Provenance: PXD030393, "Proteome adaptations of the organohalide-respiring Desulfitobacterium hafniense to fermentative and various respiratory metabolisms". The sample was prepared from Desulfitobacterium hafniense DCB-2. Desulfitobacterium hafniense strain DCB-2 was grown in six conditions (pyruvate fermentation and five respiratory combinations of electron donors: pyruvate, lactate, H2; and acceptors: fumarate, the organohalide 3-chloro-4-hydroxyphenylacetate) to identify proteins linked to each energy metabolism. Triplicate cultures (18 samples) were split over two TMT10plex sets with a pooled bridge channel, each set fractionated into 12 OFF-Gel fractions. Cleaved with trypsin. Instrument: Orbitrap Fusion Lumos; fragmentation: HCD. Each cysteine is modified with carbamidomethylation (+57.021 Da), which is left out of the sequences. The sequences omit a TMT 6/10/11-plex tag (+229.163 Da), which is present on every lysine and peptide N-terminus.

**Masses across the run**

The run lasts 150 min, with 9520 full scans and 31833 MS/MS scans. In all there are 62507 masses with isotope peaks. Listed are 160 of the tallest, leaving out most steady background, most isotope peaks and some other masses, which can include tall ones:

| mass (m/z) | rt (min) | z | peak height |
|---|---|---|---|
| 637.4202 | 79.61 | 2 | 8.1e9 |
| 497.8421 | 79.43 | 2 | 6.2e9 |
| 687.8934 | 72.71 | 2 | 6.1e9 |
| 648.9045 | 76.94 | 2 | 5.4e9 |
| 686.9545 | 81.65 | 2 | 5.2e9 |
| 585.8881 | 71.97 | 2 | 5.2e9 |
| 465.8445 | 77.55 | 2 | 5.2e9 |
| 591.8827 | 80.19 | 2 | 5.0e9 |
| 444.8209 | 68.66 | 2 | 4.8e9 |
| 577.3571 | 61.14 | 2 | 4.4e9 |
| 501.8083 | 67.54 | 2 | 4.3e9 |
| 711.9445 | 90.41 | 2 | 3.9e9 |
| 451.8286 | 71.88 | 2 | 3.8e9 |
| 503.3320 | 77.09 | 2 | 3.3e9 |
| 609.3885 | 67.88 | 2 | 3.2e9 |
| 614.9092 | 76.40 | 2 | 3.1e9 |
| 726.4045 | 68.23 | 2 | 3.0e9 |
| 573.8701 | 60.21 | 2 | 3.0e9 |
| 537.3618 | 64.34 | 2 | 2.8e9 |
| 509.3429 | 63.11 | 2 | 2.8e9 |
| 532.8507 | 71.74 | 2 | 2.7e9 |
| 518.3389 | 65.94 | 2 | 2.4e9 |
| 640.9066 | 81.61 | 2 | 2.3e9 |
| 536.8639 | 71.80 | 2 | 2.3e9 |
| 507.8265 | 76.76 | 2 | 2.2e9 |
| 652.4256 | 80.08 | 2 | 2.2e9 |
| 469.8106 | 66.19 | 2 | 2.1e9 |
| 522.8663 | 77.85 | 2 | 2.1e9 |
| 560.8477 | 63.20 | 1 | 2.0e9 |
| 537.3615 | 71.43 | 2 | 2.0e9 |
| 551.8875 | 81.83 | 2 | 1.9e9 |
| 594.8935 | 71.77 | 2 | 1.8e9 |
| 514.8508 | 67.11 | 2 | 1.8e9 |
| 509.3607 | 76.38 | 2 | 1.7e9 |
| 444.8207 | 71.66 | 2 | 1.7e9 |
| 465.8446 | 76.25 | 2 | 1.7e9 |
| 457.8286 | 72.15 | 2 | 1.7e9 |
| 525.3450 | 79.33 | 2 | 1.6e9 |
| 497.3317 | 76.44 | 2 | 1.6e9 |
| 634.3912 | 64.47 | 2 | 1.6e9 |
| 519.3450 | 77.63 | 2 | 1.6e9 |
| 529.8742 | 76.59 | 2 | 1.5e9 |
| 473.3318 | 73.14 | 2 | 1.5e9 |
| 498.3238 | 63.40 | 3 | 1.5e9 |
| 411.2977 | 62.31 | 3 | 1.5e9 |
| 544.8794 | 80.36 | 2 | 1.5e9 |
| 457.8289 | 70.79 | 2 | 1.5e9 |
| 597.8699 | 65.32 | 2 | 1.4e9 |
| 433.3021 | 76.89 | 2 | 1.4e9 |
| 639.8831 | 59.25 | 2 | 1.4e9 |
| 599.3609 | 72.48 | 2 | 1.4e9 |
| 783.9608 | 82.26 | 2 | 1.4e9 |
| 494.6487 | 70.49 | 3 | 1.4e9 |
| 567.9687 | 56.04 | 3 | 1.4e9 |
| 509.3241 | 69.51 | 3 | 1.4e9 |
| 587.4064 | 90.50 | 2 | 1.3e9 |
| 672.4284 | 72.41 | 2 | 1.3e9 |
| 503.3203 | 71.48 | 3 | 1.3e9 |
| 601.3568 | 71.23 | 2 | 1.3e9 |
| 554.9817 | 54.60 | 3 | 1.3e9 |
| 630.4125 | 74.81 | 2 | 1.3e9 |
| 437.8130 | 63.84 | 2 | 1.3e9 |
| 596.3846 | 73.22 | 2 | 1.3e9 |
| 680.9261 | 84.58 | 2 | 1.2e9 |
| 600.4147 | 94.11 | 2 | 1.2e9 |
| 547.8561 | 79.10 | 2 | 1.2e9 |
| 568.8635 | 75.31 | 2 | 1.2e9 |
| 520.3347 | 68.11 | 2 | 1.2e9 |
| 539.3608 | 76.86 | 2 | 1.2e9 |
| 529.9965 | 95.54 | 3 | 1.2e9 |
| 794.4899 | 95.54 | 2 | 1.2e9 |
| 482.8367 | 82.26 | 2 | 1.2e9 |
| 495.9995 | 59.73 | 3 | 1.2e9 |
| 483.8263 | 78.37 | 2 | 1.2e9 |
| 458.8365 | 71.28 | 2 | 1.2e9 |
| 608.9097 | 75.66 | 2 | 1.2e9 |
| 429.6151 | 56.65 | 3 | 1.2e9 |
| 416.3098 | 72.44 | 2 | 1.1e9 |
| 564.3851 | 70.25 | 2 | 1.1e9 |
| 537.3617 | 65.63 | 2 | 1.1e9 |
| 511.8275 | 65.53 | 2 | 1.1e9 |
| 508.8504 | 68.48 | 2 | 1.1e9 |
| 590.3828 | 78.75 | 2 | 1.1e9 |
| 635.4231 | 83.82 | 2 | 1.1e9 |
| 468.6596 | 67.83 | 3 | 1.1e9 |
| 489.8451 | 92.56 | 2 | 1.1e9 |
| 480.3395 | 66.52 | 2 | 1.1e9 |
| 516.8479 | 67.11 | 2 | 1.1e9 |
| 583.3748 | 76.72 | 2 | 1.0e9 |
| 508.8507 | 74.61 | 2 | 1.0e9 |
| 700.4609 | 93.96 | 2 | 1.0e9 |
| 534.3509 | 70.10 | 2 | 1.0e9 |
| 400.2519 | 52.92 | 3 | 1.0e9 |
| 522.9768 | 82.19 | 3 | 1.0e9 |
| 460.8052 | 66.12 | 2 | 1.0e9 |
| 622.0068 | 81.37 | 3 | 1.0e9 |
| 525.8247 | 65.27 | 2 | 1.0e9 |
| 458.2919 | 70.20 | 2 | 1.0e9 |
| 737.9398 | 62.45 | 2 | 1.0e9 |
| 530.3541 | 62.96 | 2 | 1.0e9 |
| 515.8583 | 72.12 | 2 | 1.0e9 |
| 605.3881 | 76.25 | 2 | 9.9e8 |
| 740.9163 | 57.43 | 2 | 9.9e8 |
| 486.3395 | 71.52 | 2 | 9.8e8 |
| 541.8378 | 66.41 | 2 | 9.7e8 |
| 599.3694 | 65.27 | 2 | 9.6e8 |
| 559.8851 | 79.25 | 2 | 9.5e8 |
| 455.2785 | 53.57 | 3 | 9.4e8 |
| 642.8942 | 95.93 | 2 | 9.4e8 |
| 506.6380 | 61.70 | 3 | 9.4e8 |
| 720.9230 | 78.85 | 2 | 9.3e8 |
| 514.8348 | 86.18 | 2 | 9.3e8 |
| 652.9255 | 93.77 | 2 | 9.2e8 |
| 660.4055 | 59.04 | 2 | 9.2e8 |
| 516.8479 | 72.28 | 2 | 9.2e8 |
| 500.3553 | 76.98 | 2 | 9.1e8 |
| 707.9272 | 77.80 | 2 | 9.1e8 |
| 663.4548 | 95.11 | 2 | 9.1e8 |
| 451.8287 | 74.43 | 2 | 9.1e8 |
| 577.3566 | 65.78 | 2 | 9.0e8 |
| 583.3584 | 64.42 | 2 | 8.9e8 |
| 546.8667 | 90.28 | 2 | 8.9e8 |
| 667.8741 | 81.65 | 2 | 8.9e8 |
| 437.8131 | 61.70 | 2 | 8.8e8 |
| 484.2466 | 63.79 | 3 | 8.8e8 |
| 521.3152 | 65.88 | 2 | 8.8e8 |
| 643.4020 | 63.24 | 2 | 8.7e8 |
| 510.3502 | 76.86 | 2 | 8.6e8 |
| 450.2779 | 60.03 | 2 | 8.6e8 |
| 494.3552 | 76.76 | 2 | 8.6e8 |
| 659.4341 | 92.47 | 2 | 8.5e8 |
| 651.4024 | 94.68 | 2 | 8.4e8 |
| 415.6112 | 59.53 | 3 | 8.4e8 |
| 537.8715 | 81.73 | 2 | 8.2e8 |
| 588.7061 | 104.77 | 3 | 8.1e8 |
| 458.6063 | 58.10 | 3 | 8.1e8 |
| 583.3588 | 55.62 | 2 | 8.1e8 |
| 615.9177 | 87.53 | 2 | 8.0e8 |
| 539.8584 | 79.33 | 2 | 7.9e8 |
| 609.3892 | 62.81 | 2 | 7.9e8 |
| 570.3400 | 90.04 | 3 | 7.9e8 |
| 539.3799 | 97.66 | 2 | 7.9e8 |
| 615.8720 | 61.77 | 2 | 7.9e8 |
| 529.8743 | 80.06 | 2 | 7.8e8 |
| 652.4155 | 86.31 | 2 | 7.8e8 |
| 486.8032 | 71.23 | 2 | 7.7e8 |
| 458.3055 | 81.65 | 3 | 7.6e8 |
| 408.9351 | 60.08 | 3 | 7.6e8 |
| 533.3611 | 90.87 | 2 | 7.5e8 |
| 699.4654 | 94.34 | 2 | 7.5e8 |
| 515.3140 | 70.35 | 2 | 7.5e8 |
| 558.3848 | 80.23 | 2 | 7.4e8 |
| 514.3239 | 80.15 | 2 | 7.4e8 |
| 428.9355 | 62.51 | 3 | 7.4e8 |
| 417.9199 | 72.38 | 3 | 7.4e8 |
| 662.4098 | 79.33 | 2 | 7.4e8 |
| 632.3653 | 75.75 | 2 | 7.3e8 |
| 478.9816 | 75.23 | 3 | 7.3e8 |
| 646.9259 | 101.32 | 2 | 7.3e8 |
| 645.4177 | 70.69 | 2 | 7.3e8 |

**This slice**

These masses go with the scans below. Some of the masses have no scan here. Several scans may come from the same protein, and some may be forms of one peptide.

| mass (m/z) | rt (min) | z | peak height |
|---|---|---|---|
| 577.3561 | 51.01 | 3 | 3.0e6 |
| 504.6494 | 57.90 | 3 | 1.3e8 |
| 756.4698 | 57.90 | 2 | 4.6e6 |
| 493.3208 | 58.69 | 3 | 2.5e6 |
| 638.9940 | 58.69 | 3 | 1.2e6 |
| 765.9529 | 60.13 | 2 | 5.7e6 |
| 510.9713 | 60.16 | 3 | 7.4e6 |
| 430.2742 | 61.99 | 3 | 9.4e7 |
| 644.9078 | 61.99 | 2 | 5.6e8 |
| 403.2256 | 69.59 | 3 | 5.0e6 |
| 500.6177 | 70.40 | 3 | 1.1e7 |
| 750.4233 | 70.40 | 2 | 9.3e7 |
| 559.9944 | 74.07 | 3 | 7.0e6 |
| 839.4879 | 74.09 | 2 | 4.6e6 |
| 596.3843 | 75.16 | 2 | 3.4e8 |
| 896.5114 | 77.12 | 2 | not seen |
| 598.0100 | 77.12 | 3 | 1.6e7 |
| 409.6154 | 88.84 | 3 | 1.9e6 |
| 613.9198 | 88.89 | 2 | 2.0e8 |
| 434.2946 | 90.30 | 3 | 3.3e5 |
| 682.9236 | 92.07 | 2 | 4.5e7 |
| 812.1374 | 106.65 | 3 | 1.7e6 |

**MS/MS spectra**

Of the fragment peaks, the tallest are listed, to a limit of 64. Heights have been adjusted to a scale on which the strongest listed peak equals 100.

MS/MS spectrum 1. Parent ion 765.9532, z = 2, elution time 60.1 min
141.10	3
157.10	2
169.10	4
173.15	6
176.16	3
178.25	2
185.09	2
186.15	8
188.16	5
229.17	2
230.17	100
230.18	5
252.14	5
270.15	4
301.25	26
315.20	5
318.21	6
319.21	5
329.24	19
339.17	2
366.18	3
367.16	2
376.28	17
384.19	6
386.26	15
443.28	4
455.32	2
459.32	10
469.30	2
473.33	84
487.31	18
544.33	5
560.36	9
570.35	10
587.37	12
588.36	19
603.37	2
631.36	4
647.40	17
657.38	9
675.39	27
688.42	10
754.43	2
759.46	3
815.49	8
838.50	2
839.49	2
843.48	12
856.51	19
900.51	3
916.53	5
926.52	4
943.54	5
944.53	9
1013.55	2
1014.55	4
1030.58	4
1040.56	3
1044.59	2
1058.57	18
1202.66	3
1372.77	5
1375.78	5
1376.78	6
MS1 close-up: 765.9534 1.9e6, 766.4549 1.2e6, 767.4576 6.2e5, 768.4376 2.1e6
Ion assignments: 376.28 is y1 +K, 473.33 is y2 +P, 587.37 is y3 +N, 688.42 is y4 +T, 759.46 is y5 +A, 856.51 is y6 +P, 943.54 is y7 +S, 1044.59 is y8 +T, 1202.66 is y10 +GT, 329.24 is b1 +V, 386.26 is b2 +G, 487.31 is b3 +T, 588.36 is b4 +T, 675.39 is b5 +S, 843.48 is b7 +PA, 944.53 is b8 +T, 1058.57 is b9 +N, 455.32 is y2-18, 838.50 is y6-18, 839.49 is y6-17, 469.30 is b3-18, 570.35 is b4-18, 657.38 is b5-18, 754.43 is b6-18, 926.52 is b8-18, 1040.56 is b9-18, 301.25 is a1, 459.32 is a3, 560.36 is a4, 647.40 is a5, 815.49 is a7, 916.53 is a8, 1030.58 is a9, 141.10 is internal PA-28, 157.10 is internal SP-28, 169.10 is internal PA, 185.09 is internal SP, 252.14 is internal PAT-18, 270.15 is internal PAT, 384.19 is internal PATN, 230.17 is cleaved tag
Proposed peptide: VGTTSPATNPK
Match confidence: firm
Source protein: Prepilin-type N-terminal cleavage/methylation domain-containing protein (Dhaf_3556, B8FQB3)

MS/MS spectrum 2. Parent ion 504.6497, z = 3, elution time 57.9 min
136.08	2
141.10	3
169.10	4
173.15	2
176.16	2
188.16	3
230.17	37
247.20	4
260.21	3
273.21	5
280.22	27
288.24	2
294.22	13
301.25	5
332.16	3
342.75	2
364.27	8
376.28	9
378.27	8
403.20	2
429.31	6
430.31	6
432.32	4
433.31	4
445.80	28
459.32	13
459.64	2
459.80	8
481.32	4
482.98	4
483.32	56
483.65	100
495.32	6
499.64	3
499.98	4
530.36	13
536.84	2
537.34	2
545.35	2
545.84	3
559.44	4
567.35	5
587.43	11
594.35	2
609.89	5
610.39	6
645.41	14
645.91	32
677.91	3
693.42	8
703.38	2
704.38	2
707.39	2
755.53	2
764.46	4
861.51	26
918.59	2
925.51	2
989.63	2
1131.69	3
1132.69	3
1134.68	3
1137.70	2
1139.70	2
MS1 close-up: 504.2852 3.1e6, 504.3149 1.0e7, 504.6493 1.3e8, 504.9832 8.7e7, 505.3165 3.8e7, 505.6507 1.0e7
Ion assignments: 376.28 is y1 +K, 594.35 is y3 +AM[Oxidation], 925.51 is y6 +PAY, 587.43 is b1 +K, 294.22 is b1^2, 342.75 is b2^2 +P, 755.53 is b3 +A, 378.27 is b3^2, 918.59 is b4 +Y, 459.80 is b4^2, 989.63 is b5 +A, 495.32 is b5^2, 459.32 is y2-64, 530.36 is y3-64, 693.42 is y4-64, 764.46 is y5-64, 861.51 is y6-64, 559.44 is a1, 483.32 is p-64^3, 136.08 is immonium Y, 230.17 is cleaved tag
Proposed peptide: KPAYAM[Oxidation]K
Match confidence: good
Source protein: Fructose-1,6-bisphosphatase (Dhaf_4837, B8FZ80)

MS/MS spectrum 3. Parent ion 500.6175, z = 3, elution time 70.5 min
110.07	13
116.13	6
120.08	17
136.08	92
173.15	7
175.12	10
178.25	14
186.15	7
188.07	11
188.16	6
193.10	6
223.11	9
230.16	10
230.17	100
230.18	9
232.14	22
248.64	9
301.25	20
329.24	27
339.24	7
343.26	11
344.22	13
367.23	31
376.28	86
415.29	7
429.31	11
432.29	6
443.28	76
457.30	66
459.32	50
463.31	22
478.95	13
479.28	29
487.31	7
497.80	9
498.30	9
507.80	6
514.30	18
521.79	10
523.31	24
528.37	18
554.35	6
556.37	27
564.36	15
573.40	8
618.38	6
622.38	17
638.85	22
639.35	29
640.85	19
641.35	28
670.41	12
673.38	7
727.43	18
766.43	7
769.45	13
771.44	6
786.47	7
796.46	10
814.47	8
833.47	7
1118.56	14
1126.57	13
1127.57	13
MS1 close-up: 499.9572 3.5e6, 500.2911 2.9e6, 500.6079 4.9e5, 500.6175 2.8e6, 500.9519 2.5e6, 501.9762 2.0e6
Ion assignments: 376.28 is y1 +K, 523.31 is y2 +M[Oxidation], 329.24 is b1 +V, 443.28 is b2 +N, 556.37 is b3 +I, 670.41 is b4 +N, 727.43 is b5 +G, 814.47 is b6 +S, 459.32 is y2-64, 622.38 is y3-64, 766.43 is y5-64, 796.46 is b6-18, 301.25 is a1, 415.29 is a2, 528.37 is a3, 786.47 is a6, 136.08 is immonium Y, 230.17 is cleaved tag
Proposed peptide: VNINGSYM[Oxidation]K
Match confidence: firm
Source protein: IMP dehydrogenase (Dhaf_3214, B8G1I1)

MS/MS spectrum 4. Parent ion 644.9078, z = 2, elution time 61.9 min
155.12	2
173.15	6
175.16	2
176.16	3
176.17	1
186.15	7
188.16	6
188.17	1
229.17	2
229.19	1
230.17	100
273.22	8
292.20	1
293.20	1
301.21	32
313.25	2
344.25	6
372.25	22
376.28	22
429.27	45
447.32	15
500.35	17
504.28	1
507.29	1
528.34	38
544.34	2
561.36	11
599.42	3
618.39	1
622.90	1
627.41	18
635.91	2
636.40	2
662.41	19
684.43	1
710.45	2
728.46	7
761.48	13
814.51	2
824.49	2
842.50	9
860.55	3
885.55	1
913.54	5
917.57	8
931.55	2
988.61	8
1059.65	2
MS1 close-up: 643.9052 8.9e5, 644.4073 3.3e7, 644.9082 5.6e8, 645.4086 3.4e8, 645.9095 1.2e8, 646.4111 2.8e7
Ion assignments: 376.28 is y1 +K, 447.32 is y2 +A, 561.36 is y3 +N, 662.41 is y4 +T, 761.48 is y5 +V, 860.55 is y6 +V, 917.57 is y7 +G, 988.61 is y8 +A, 301.21 is b1 +A, 372.25 is b2 +A, 429.27 is b3 +G, 528.34 is b4 +V, 627.41 is b5 +V, 728.46 is b6 +T, 842.50 is b7 +N, 913.54 is b8 +A, 544.34 is y3-17, 710.45 is b6-18, 824.49 is b7-18, 273.22 is a1, 344.25 is a2, 500.35 is a4, 599.42 is a5, 814.51 is a7, 885.55 is a8, 635.91 is p-18^2, 636.40 is p-17^2, 230.17 is cleaved tag
Proposed peptide: AAGVVTNAK
Match confidence: firm
Source protein: Prepilin-type N-terminal cleavage/methylation domain-containing protein (Dhaf_3556, B8FQB3)

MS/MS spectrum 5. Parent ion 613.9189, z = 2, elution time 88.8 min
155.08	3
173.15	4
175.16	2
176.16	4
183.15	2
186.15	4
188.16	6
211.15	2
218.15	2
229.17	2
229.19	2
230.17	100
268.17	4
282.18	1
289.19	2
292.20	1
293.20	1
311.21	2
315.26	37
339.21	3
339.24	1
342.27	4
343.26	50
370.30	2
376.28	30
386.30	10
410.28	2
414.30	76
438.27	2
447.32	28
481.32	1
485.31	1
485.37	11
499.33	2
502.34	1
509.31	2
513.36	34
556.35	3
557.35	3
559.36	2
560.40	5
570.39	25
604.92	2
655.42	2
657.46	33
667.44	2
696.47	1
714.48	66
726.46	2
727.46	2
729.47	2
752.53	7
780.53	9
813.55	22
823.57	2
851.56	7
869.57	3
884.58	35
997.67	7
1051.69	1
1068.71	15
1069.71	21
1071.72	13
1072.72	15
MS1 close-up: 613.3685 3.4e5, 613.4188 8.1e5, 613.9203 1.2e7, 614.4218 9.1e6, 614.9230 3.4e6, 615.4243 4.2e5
Ion assignments: 376.28 is y1 +K, 447.32 is y2 +A, 560.40 is y3 +L, 657.46 is y4 +P, 714.48 is y5 +G, 813.55 is y6 +V, 884.58 is y7 +A, 343.26 is b1 +I, 414.30 is b2 +A, 513.36 is b3 +V, 570.39 is b4 +G, 667.44 is b5 +P, 780.53 is b6 +L, 851.56 is b7 +A, 315.26 is a1, 386.30 is a2, 485.37 is a3, 752.53 is a6, 823.57 is a7, 604.92 is p-18^2, 155.08 is internal GP, 183.15 is internal PL-28, 211.15 is internal PL, 268.17 is internal GPL, 282.18 is internal PLA, 339.21 is internal GPLA, 230.17 is cleaved tag
Proposed peptide: IAVGPLAK
Match confidence: firm
Source protein: Fructose-1,6-bisphosphatase (Dhaf_4837, B8FZ80)

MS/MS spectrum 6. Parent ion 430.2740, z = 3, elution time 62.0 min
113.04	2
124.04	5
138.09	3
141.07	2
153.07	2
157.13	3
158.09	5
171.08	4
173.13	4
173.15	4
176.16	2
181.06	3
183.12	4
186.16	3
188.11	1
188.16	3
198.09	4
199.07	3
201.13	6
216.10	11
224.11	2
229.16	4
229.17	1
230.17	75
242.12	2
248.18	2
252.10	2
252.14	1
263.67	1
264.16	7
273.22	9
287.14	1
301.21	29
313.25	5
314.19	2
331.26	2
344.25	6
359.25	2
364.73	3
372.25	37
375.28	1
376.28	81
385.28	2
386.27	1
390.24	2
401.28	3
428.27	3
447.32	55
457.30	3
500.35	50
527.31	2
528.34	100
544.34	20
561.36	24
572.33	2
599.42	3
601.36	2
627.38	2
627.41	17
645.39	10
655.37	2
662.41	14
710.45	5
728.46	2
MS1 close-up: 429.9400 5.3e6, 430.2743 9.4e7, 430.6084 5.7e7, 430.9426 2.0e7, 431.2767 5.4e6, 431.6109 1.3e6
Same neutral mass as scan 4, at another charge and at about the same time. Shared peaks include that scan's b2, b4, b5, b6, y1, y2, y3 and y4.
Ion assignments: 376.28 is y1 +K, 447.32 is y2 +A, 561.36 is y3 +N, 662.41 is y4 +T, 301.21 is b1 +A, 372.25 is b2 +A, 528.34 is b4 +GV, 627.41 is b5 +V, 728.46 is b6 +T, 359.25 is y1-17, 544.34 is y3-17, 645.39 is y4-17, 710.45 is b6-18, 273.22 is a1, 344.25 is a2, 401.28 is a3, 500.35 is a4, 599.42 is a5, 173.13 is internal VT-28, 183.12 is internal VT-18, 188.11 is internal TN-28, 198.09 is internal TN-18, 201.13 is internal VT, 216.10 is internal TN, 287.14 is internal TNA, 230.17 is cleaved tag
Proposed peptide: AAGVVTNAK
Match confidence: firm
Source protein: Prepilin-type N-terminal cleavage/methylation domain-containing protein (Dhaf_3556, B8FQB3)

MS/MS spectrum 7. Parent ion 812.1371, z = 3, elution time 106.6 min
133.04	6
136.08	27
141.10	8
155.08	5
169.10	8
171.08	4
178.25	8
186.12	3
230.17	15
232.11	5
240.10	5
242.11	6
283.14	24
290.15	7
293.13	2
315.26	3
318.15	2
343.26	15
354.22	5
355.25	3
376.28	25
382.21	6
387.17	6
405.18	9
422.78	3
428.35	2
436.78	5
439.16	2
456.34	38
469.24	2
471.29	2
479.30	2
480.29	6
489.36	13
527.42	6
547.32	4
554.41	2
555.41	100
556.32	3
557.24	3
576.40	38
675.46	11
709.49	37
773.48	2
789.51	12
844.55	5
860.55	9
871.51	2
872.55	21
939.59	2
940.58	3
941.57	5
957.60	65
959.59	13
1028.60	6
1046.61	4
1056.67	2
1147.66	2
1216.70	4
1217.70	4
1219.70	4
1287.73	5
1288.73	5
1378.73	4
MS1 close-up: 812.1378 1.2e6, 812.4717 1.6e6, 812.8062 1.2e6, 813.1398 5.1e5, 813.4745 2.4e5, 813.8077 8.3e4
Ion assignments: 376.28 is y1 +K, 489.36 is y2 +L, 576.40 is y3 +S, 675.46 is y4 +V, 789.51 is y5 +N, 860.55 is y6 +A, 957.60 is y7 +P, 479.30 is y7^2, 1056.67 is y8 +V, 1216.70 is y9 +C, 1287.73 is y10 +A, 343.26 is b1 +L, 456.34 is b2 +L, 555.41 is b3 +V, 709.49 is b5 +PG, 872.55 is b6 +Y, 959.59 is b7 +S, 1046.61 is b8 +S, 1147.66 is b9 +T, 1378.73 is b11 +AC, 939.59 is y7-18, 940.58 is y7-17, 941.57 is b7-18, 1028.60 is b8-18, 315.26 is a1, 428.35 is a2, 527.42 is a3, 844.55 is a6, 1217.70 is p^2, 141.10 is internal PA-28, 155.08 is internal PG, 169.10 is internal PA, 283.14 is internal PAN, 318.15 is internal PGY, 382.21 is internal VPAN, 405.18 is internal PGYS, 469.24 is internal PANVS, 133.04 is immonium C(cam), 136.08 is immonium Y, 230.17 is cleaved tag, 1288.73 is y10 iso1
Proposed peptide: LLVPGYSSTACVPANVSLK
Match confidence: firm
Source protein: IMP dehydrogenase (Dhaf_3214, B8G1I1)

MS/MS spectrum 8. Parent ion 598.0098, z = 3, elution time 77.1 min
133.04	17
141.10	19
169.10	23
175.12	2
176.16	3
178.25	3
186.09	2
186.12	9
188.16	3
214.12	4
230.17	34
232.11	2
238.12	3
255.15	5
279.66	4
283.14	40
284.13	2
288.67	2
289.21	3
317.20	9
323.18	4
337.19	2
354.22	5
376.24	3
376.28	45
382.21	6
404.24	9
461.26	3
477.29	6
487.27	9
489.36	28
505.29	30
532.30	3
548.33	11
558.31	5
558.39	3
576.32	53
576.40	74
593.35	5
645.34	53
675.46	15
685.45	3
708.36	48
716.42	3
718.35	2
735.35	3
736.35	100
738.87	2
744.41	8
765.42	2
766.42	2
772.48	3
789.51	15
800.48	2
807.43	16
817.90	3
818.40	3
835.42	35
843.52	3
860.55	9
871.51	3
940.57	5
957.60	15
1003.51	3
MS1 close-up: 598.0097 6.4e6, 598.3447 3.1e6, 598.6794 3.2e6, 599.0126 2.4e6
Relative to scan 7, this peptide measures about 642.38 Da lighter. The peaks in common include that scan's y1, y2, y3, y4, y5, y6 and y7. Shifted by that mass: scan 7's b7 to 317.20 (b1 here), b8 to 404.24 (b2 here), b9 to 505.29 (b3 here), b11 to 736.35 (b5 here).
Ion assignments: 376.28 is y1 +K, 489.36 is y2 +L, 576.40 is y3 +S, 675.46 is y4 +V, 789.51 is y5 +N, 860.55 is y6 +A, 957.60 is y7 +P, 317.20 is b1 +S, 404.24 is b2 +S, 505.29 is b3 +T, 576.32 is b4 +A, 736.35 is b5 +C, 835.42 is b6 +V, 1003.51 is b8 +PA, 558.39 is y3-18, 772.48 is y5-17, 843.52 is y6-17, 940.57 is y7-17, 487.27 is b3-18, 558.31 is b4-18, 718.35 is b5-18, 289.21 is a1, 376.24 is a2, 477.29 is a3, 548.33 is a4, 708.36 is a5, 807.43 is a6, 141.10 is internal PA-28, 169.10 is internal PA, 186.09 is internal AN, 186.12 is internal NV-28, 214.12 is internal NV, 283.14 is internal PAN, 382.21 is internal VPAN, 133.04 is immonium C(cam), 230.17 is cleaved tag
Proposed peptide: SSTACVPANVSLK
Match confidence: firm
Source protein: IMP dehydrogenase (Dhaf_3214, B8G1I1)

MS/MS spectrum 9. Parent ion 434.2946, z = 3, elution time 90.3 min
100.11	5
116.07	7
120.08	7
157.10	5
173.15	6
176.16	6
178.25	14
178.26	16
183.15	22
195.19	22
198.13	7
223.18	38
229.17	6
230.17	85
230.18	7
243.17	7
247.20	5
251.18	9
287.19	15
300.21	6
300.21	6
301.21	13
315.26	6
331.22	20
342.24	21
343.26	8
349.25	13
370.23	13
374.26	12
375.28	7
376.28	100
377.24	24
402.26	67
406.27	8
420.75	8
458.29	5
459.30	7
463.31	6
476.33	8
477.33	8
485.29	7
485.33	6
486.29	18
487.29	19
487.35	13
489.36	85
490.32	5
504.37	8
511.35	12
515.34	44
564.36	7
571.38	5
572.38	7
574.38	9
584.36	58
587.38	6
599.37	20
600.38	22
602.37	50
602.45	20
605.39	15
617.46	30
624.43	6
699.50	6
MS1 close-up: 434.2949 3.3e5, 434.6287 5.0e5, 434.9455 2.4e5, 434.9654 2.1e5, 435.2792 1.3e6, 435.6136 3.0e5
Ion assignments: 376.28 is y1 +K, 489.36 is y2 +L, 602.45 is y3 +L, 699.50 is y4 +P, 331.22 is b1 +T, 402.26 is b2 +A, 515.34 is b3 +I, 602.37 is b4 +S, 584.36 is b4-18, 374.26 is a2, 487.35 is a3, 574.38 is a4, 230.17 is cleaved tag
Proposed peptide: TAISPLLK
Match confidence: tentative
Other candidates: TAISPLIK [tentative]
Source protein: DUF3786 domain-containing protein (Dhaf_1269, B8G1B1)

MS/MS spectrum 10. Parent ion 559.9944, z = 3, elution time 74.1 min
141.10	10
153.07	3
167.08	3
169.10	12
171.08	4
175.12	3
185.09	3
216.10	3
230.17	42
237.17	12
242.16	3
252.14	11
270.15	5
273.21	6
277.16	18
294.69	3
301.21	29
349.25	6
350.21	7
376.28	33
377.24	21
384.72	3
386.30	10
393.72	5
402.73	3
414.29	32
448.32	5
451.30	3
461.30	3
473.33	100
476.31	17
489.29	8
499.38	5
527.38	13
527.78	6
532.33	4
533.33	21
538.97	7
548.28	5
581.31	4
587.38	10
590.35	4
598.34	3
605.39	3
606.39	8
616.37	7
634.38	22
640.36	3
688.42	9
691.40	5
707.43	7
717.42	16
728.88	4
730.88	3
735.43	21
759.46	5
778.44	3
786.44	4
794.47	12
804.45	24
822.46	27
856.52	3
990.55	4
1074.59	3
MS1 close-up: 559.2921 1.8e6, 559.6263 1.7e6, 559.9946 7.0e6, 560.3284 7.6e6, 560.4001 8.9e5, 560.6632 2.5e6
Against scan 1, this peptide measures about 147.07 Da heavier. Recurring here: scan 1's y1, y2, y3, y4, y5 and y6. Shifted by that mass: scan 1's b1 to 476.31 (b2 here), b2 to 533.33 (b3 here), b3 to 634.38 (b4 here), b4 to 735.43 (b5 here), b5 to 822.46 (b6 here).
Ion assignments: 376.28 is y1 +K, 473.33 is y2 +P, 237.17 is y2^2, 587.38 is y3 +N, 688.42 is y4 +T, 759.46 is y5 +A, 856.52 is y6 +P, 377.24 is b1 +F, 476.31 is b2 +V, 533.33 is b3 +G, 634.38 is b4 +T, 735.43 is b5 +T, 822.46 is b6 +S, 990.55 is b8 +PA, 616.37 is b4-18, 717.42 is b5-18, 804.45 is b6-18, 349.25 is a1, 448.32 is a2, 606.39 is a4, 707.43 is a5, 794.47 is a6, 141.10 is internal PA-28, 167.08 is internal SP-18, 169.10 is internal PA, 185.09 is internal SP, 216.10 is internal TN, 252.14 is internal PAT-18, 270.15 is internal PAT, 230.17 is cleaved tag
Proposed peptide: FVGTTSPATNPK
Match confidence: firm
Source protein: Prepilin-type N-terminal cleavage/methylation domain-containing protein (Dhaf_3556, B8FQB3)

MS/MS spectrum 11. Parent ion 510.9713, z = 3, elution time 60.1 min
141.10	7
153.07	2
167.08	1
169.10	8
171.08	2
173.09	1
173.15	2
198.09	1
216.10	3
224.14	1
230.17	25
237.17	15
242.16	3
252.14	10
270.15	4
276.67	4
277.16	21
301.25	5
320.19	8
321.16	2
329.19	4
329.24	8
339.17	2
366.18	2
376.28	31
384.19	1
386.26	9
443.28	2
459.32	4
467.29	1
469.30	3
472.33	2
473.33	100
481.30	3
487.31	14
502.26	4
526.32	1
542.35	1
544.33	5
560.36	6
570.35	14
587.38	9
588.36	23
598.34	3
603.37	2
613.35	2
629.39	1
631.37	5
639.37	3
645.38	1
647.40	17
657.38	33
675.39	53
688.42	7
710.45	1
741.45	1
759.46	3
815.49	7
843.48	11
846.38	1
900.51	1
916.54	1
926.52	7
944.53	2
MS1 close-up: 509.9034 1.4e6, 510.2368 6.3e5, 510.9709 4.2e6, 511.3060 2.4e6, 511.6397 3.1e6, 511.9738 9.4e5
Same neutral mass as scan 1, at another charge and at about the same time. Recurring here: scan 1's b5, b7, b8, y1, y2, y3, y4 and y5.
Ion assignments: 376.28 is y1 +K, 473.33 is y2 +P, 237.17 is y2^2, 587.38 is y3 +N, 688.42 is y4 +T, 759.46 is y5 +A, 329.24 is b1 +V, 386.26 is b2 +G, 487.31 is b3 +T, 588.36 is b4 +T, 675.39 is b5 +S, 843.48 is b7 +PA, 944.53 is b8 +T, 741.45 is y5-18, 469.30 is b3-18, 570.35 is b4-18, 657.38 is b5-18, 926.52 is b8-18, 301.25 is a1, 459.32 is a3, 560.36 is a4, 647.40 is a5, 815.49 is a7, 916.54 is a8, 141.10 is internal PA-28, 169.10 is internal PA, 173.09 is internal AT, 198.09 is internal TN-18, 216.10 is internal TN, 252.14 is internal PAT-18, 270.15 is internal PAT, 384.19 is internal PATN, 230.17 is cleaved tag
Proposed peptide: VGTTSPATNPK
Match confidence: firm
Source protein: Prepilin-type N-terminal cleavage/methylation domain-containing protein (Dhaf_3556, B8FQB3)

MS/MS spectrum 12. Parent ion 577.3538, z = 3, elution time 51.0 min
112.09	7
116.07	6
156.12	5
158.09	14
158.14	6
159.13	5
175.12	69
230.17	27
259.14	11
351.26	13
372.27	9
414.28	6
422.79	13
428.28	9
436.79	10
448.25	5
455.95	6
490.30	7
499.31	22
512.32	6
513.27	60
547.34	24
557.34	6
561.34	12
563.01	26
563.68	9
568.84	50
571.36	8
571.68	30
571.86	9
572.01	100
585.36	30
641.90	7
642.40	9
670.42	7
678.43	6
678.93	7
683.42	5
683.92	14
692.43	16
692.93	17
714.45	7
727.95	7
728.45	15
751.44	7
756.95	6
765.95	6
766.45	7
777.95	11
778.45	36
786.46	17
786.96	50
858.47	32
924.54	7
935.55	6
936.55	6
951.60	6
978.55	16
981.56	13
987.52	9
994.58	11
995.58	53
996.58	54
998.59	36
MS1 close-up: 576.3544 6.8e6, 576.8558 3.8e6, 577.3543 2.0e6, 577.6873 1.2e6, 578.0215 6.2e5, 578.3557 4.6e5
Ion assignments: 175.12 is y1 +R, 448.25 is y4 +TAT, 561.34 is y5 +I, 858.47 is y8 +PAE, 987.52 is y9 +E, 372.27 is b2^2 +KR, 436.79 is b3^2 +E, 585.36 is b6^2 +PAE, 641.90 is b7^2 +I, 692.43 is b8^2 +T, 727.95 is b9^2 +A, 158.09 is y1-17, 259.14 is y2-17, 428.28 is b3-17^2, 512.32 is b5-17^2, 683.42 is b8-18^2, 571.68 is p-17^3, 112.09 is immonium R-17, 230.17 is cleaved tag, 642.40 is b7^2 iso1, 692.93 is b8^2 iso1
Proposed peptide: KREPAEITATR
Match confidence: firm
Source protein: DUF3786 domain-containing protein (Dhaf_1269, B8G1B1)

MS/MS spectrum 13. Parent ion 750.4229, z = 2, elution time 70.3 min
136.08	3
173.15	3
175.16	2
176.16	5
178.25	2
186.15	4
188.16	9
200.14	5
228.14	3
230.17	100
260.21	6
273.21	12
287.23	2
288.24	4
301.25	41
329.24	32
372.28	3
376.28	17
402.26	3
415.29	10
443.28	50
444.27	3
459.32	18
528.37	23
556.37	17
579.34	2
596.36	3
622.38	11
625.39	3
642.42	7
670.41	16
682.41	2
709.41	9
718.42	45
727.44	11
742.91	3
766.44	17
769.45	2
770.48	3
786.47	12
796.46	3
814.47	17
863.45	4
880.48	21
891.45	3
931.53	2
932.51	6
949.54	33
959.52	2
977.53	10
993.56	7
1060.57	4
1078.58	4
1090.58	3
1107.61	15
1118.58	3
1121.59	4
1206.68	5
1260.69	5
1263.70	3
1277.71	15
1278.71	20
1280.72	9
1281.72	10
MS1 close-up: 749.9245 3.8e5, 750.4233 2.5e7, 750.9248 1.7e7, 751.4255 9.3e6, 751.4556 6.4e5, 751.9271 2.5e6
Same neutral mass as scan 3, at another charge and at about the same time. Recurring here: scan 3's b1, b2, b3, b4, b5, b6 and y1.
Ion assignments: 376.28 is y1 +K, 329.24 is b1 +V, 443.28 is b2 +N, 556.37 is b3 +I, 670.41 is b4 +N, 727.44 is b5 +G, 814.47 is b6 +S, 977.53 is b7 +Y, 459.32 is y2-64, 622.38 is y3-64, 709.41 is y4-64, 766.44 is y5-64, 880.48 is y6-64, 993.56 is y7-64, 1107.61 is y8-64, 796.46 is b6-18, 959.52 is b7-18, 1060.57 is b8-64, 301.25 is a1, 415.29 is a2, 528.37 is a3, 642.42 is a4, 786.47 is a6, 949.54 is a7, 718.42 is p-64^2, 136.08 is immonium Y, 230.17 is cleaved tag
Proposed peptide: VNINGSYM[Oxidation]K
Match confidence: firm
Source protein: IMP dehydrogenase (Dhaf_3214, B8G1I1)

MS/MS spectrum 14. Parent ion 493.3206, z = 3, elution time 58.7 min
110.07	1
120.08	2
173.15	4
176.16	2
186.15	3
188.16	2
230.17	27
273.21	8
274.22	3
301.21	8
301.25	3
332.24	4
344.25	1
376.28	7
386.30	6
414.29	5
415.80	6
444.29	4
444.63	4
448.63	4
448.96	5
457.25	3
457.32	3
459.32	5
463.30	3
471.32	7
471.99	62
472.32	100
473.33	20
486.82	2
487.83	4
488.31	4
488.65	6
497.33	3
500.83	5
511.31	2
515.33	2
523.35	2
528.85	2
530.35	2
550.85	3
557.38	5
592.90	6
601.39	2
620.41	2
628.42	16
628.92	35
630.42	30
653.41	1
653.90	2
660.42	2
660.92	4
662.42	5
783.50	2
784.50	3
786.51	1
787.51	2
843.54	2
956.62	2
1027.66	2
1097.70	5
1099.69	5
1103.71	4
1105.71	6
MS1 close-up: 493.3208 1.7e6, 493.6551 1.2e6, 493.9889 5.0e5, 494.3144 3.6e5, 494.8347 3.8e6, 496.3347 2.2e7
Ion assignments: 376.28 is y1 +K, 473.33 is y2 +P, 415.80 is y3^2 +K, 459.32 is y4^2 +S, 301.21 is b1 +A, 414.29 is b2 +L, 497.33 is b3-64, 273.21 is a1, 386.30 is a2, 471.99 is p-64^3, 230.17 is cleaved tag, 472.32 is p-64^3 iso1
Proposed peptide: ALM[Oxidation]SKPK
Match confidence: good
Source protein: ABC transporter related (Dhaf_4922, B8G0I0)

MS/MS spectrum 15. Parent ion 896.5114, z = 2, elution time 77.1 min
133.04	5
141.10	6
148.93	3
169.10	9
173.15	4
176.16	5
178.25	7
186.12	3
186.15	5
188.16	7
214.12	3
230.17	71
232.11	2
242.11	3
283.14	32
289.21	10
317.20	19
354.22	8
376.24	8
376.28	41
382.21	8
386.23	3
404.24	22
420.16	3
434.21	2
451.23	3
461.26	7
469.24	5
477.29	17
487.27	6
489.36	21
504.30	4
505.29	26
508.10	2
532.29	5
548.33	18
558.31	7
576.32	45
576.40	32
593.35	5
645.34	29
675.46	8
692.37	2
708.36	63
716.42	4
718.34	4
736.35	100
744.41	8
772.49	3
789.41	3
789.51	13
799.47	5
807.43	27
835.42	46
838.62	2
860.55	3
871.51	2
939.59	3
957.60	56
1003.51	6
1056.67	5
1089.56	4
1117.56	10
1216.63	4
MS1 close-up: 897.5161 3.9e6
Same neutral mass as scan 8, in a different charge state and at about the same time. Recurring here: that scan's b8, y1, y2, y3, y4, y5, y6 and y7.
Ion assignments: 376.28 is y1 +K, 489.36 is y2 +L, 576.40 is y3 +S, 675.46 is y4 +V, 789.51 is y5 +N, 860.55 is y6 +A, 957.60 is y7 +P, 1056.67 is y8 +V, 317.20 is b1 +S, 404.24 is b2 +S, 505.29 is b3 +T, 576.32 is b4 +A, 736.35 is b5 +C, 835.42 is b6 +V, 1003.51 is b8 +PA, 1117.56 is b9 +N, 1216.63 is b10 +V, 772.49 is y5-17, 939.59 is y7-18, 386.23 is b2-18, 487.27 is b3-18, 558.31 is b4-18, 718.34 is b5-18, 289.21 is a1, 376.24 is a2, 477.29 is a3, 548.33 is a4, 708.36 is a5, 807.43 is a6, 1089.56 is a9, 141.10 is internal PA-28, 169.10 is internal PA, 186.12 is internal NV-28, 214.12 is internal NV, 283.14 is internal PAN, 382.21 is internal VPAN, 420.16 is internal STAC, 469.24 is internal PANVS, 133.04 is immonium C(cam), 230.17 is cleaved tag
Proposed peptide: SSTACVPANVSLK
Match confidence: firm
Source protein: IMP dehydrogenase (Dhaf_3214, B8G1I1)

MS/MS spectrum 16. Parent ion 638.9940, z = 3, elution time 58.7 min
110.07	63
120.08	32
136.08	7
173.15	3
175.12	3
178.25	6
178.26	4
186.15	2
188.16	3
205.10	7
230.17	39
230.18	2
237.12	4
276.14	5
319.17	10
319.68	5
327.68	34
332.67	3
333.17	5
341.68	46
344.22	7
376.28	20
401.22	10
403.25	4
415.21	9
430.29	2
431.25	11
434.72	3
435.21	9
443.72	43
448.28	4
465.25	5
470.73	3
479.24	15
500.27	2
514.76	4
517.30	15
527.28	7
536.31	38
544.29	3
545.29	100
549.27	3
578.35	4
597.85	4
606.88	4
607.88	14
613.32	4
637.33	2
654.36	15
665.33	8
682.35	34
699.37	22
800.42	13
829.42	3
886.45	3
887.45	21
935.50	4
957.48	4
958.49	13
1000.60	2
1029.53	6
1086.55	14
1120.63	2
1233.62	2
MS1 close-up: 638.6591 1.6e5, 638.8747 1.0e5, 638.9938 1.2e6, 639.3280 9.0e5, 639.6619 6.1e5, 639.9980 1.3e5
Ion assignments: 376.28 is y1 +K, 536.31 is y2 +C, 699.37 is y3 +Y, 800.42 is y4 +T, 887.45 is y5 +S, 958.49 is y6 +A, 1029.53 is y7 +A, 1086.55 is y8 +G, 1233.62 is y9 +F, 344.22 is b1 +N, 431.25 is b2 +S, 545.29 is b3 +N, 682.35 is b4 +H, 341.68 is b4^2, 829.42 is b5 +F, 415.21 is b5^2, 886.45 is b6 +G, 443.72 is b6^2, 957.48 is b7 +A, 479.24 is b7^2, 514.76 is b8^2 +A, 527.28 is b3-18, 665.33 is b4-17, 332.67 is b4-18^2, 333.17 is b4-17^2, 434.72 is b6-18^2, 435.21 is b6-17^2, 470.73 is b7-17^2, 549.27 is b9-18^2, 403.25 is a2, 517.30 is a3, 654.36 is a4, 205.10 is internal FG, 276.14 is internal FGA, 110.07 is immonium H, 120.08 is immonium F, 136.08 is immonium Y, 230.17 is cleaved tag
Proposed peptide: NSNHFGAASTYCK
Match confidence: firm
Source protein: Malate dehydrogenase (Dhaf_4412, B8FVL5)

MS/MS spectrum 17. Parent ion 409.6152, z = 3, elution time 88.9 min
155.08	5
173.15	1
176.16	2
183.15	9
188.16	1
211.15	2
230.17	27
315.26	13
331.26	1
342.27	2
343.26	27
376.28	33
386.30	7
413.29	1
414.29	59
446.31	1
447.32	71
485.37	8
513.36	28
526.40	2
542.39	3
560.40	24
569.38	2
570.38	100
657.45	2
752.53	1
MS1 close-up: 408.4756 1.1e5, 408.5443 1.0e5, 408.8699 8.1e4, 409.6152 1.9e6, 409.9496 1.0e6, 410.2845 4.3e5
The same neutral mass as scan 5, in a different charge state and at about the same time. Recurring here: that scan's b1, b2, b3, b4, y1, y2, y3 and y4.
Ion assignments: 376.28 is y1 +K, 447.32 is y2 +A, 560.40 is y3 +L, 657.45 is y4 +P, 343.26 is b1 +I, 414.29 is b2 +A, 513.36 is b3 +V, 570.38 is b4 +G, 542.39 is y3-18, 315.26 is a1, 386.30 is a2, 485.37 is a3, 155.08 is internal GP, 183.15 is internal PL-28, 211.15 is internal PL, 230.17 is cleaved tag
Proposed peptide: IAVGPLAK
Match confidence: firm
Source protein: Fructose-1,6-bisphosphatase (Dhaf_4837, B8FZ80)

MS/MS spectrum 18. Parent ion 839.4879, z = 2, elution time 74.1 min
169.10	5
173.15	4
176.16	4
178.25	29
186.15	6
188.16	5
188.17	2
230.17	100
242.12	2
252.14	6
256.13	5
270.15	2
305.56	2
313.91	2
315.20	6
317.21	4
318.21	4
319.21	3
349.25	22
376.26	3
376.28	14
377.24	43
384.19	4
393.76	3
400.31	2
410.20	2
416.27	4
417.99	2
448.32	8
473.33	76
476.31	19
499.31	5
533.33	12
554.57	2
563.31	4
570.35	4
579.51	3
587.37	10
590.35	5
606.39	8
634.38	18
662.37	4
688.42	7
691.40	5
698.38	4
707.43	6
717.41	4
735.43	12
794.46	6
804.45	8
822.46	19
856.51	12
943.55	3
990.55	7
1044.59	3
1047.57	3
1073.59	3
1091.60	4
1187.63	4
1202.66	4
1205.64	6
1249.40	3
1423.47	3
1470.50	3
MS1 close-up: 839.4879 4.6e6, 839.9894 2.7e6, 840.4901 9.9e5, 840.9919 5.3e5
Same neutral mass as scan 10, at another charge and at about the same time. Recurring here: scan 10's b5, b6, b8, y1, y2, y3, y4 and y6.
Ion assignments: 376.28 is y1 +K, 473.33 is y2 +P, 587.37 is y3 +N, 688.42 is y4 +T, 856.51 is y6 +PA, 943.55 is y7 +S, 1044.59 is y8 +T, 1202.66 is y10 +GT, 377.24 is b1 +F, 476.31 is b2 +V, 533.33 is b3 +G, 634.38 is b4 +T, 735.43 is b5 +T, 822.46 is b6 +S, 990.55 is b8 +PA, 1091.60 is b9 +T, 1205.64 is b10 +N, 570.35 is y3-17, 717.41 is b5-18, 804.45 is b6-18, 1073.59 is b9-18, 1187.63 is b10-18, 349.25 is a1, 448.32 is a2, 606.39 is a4, 707.43 is a5, 794.46 is a6, 169.10 is internal PA, 252.14 is internal PAT-18, 256.13 is internal SPA, 270.15 is internal PAT, 384.19 is internal PATN, 230.17 is cleaved tag
Proposed peptide: FVGTTSPATNPK
Match confidence: firm
Source protein: Prepilin-type N-terminal cleavage/methylation domain-containing protein (Dhaf_3556, B8FQB3)

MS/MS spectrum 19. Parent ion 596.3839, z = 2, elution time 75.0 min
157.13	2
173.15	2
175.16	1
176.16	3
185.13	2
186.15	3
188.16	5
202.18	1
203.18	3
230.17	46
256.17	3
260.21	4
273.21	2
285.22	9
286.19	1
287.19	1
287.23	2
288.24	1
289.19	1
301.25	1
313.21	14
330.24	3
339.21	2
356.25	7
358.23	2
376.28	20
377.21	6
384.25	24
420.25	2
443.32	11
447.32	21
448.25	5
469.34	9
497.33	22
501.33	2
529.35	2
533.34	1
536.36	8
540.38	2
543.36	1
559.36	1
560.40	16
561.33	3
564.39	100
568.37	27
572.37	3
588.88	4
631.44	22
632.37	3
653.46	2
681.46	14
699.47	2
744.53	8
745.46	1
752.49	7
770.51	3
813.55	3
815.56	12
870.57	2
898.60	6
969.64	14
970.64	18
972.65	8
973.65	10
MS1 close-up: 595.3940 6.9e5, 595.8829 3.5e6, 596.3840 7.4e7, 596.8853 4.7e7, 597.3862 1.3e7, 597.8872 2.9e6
Ion assignments: 376.28 is y1 +K, 447.32 is y2 +A, 560.40 is y3 +L, 631.44 is y4 +A, 744.53 is y5 +I, 815.56 is y6 +A, 377.21 is b1 +M[Oxidation], 448.25 is b2 +A, 561.33 is b3 +I, 632.37 is b4 +A, 745.46 is b5 +L, 384.25 is b2-64, 497.33 is b3-64, 568.37 is b4-64, 681.46 is b5-64, 752.49 is b6-64, 420.25 is a2, 533.34 is a3, 564.39 is p-64^2, 256.17 is internal AIA, 230.17 is cleaved tag
Proposed peptide: M[Oxidation]AIALAK
Match confidence: firm
Source protein: IMP dehydrogenase (Dhaf_3214, B8G1I1)

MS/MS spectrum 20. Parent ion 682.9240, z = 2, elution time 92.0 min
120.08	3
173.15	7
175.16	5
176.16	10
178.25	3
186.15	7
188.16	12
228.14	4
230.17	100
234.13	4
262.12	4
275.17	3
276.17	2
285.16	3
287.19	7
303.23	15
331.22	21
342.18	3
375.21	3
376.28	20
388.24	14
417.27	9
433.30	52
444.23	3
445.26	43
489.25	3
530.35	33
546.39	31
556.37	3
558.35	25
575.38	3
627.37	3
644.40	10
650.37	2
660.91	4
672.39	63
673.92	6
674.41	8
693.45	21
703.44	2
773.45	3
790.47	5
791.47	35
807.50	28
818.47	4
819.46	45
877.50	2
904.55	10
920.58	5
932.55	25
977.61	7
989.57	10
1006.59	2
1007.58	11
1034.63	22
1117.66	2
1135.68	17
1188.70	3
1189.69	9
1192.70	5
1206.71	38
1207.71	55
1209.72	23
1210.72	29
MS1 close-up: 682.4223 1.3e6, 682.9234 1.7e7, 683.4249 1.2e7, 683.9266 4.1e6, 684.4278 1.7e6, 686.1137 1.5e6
Ion assignments: 376.28 is y1 +K, 433.30 is y2 +G, 546.39 is y3 +L, 693.45 is y4 +F, 807.50 is y5 +N, 920.58 is y6 +I, 977.61 is y7 +G, 1034.63 is y8 +G, 331.22 is b1 +T, 388.24 is b2 +G, 445.26 is b3 +G, 558.35 is b4 +I, 672.39 is b5 +N, 819.46 is b6 +F, 932.55 is b7 +L, 989.57 is b8 +G, 790.47 is y5-17, 303.23 is a1, 417.27 is a3, 530.35 is a4, 644.40 is a5, 791.47 is a6, 904.55 is a7, 673.92 is p-18^2, 674.41 is p-17^2, 228.14 is internal IN, 234.13 is internal NF-28, 262.12 is internal NF, 285.16 is internal GIN, 342.18 is internal GGIN, 375.21 is internal INF, 120.08 is immonium F, 230.17 is cleaved tag
Proposed peptide: TGGINFLGK
Match confidence: firm
Source protein: ABC transporter related (Dhaf_4922, B8G0I0)

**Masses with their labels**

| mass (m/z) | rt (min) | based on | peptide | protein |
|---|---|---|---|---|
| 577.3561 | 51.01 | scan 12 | KREPAEITATR | DUF3786 domain-containing protein (B8G1B1) |
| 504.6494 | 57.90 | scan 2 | KPAYAM[Oxidation]K | Fructose-1,6-bisphosphatase (B8FZ80) |
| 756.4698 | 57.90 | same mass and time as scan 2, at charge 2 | KPAYAM[Oxidation]K | Fructose-1,6-bisphosphatase (B8FZ80) |
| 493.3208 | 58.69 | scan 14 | ALM[Oxidation]SKPK | ABC transporter related (B8G0I0) |
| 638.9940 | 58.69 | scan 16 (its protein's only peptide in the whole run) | NSNHFGAASTYCK | Malate dehydrogenase (B8FVL5) (rests on one peptide) |
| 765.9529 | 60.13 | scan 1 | VGTTSPATNPK | Prepilin-type N-terminal cleavage/methylation domain-containing protein (B8FQB3) |
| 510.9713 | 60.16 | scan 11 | VGTTSPATNPK | Prepilin-type N-terminal cleavage/methylation domain-containing protein (B8FQB3) |
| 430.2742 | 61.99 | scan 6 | AAGVVTNAK | Prepilin-type N-terminal cleavage/methylation domain-containing protein (B8FQB3) |
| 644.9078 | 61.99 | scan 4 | AAGVVTNAK | Prepilin-type N-terminal cleavage/methylation domain-containing protein (B8FQB3) |
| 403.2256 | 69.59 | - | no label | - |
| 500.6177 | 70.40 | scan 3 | VNINGSYM[Oxidation]K | IMP dehydrogenase (B8G1I1) |
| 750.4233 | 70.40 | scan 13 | VNINGSYM[Oxidation]K | IMP dehydrogenase (B8G1I1) |
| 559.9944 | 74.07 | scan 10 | FVGTTSPATNPK | Prepilin-type N-terminal cleavage/methylation domain-containing protein (B8FQB3) |
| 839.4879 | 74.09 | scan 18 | FVGTTSPATNPK | Prepilin-type N-terminal cleavage/methylation domain-containing protein (B8FQB3) |
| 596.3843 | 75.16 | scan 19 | M[Oxidation]AIALAK | IMP dehydrogenase (B8G1I1) |
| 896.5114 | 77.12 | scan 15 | SSTACVPANVSLK | IMP dehydrogenase (B8G1I1) |
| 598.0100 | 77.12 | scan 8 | SSTACVPANVSLK | IMP dehydrogenase (B8G1I1) |
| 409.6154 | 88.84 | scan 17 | IAVGPLAK | Fructose-1,6-bisphosphatase (B8FZ80) |
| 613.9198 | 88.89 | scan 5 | IAVGPLAK | Fructose-1,6-bisphosphatase (B8FZ80) |
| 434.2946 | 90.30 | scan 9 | TAISPLLK (I or L uncertain) | DUF3786 domain-containing protein (B8G1B1) |
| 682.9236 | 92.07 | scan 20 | TGGINFLGK | ABC transporter related (B8G0I0) |
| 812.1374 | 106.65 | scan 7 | LLVPGYSSTACVPANVSLK | IMP dehydrogenase (B8G1I1) |

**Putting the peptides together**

- Scans 1, 4, 6, 10, 11 and 18: 3 peptides of Prepilin-type N-terminal cleavage/methylation domain-containing protein (Dhaf_3556, B8FQB3). These scans cover residues 42-50 and 81-92 of its 153 residues.
- Scans 2, 5 and 17: 2 peptides of Fructose-1,6-bisphosphatase (Dhaf_4837, B8FZ80). These scans cover residues 129-136 and 321-327 of its 330 residues.
- Scans 3, 7, 8, 13, 15 and 19: 4 peptides of IMP dehydrogenase (Dhaf_3214, B8G1I1). These scans cover residues 16-34, 67-73 and 395-403 of its 503 residues.
- Scans 9 and 12: 2 peptides of DUF3786 domain-containing protein (Dhaf_1269, B8G1B1). These scans cover residues 18-28 and 110-117 of its 209 residues.
- Scans 14 and 20: 2 peptides of ABC transporter related (Dhaf_4922, B8G0I0). These scans cover residues 55-63 and 147-153 of its 233 residues.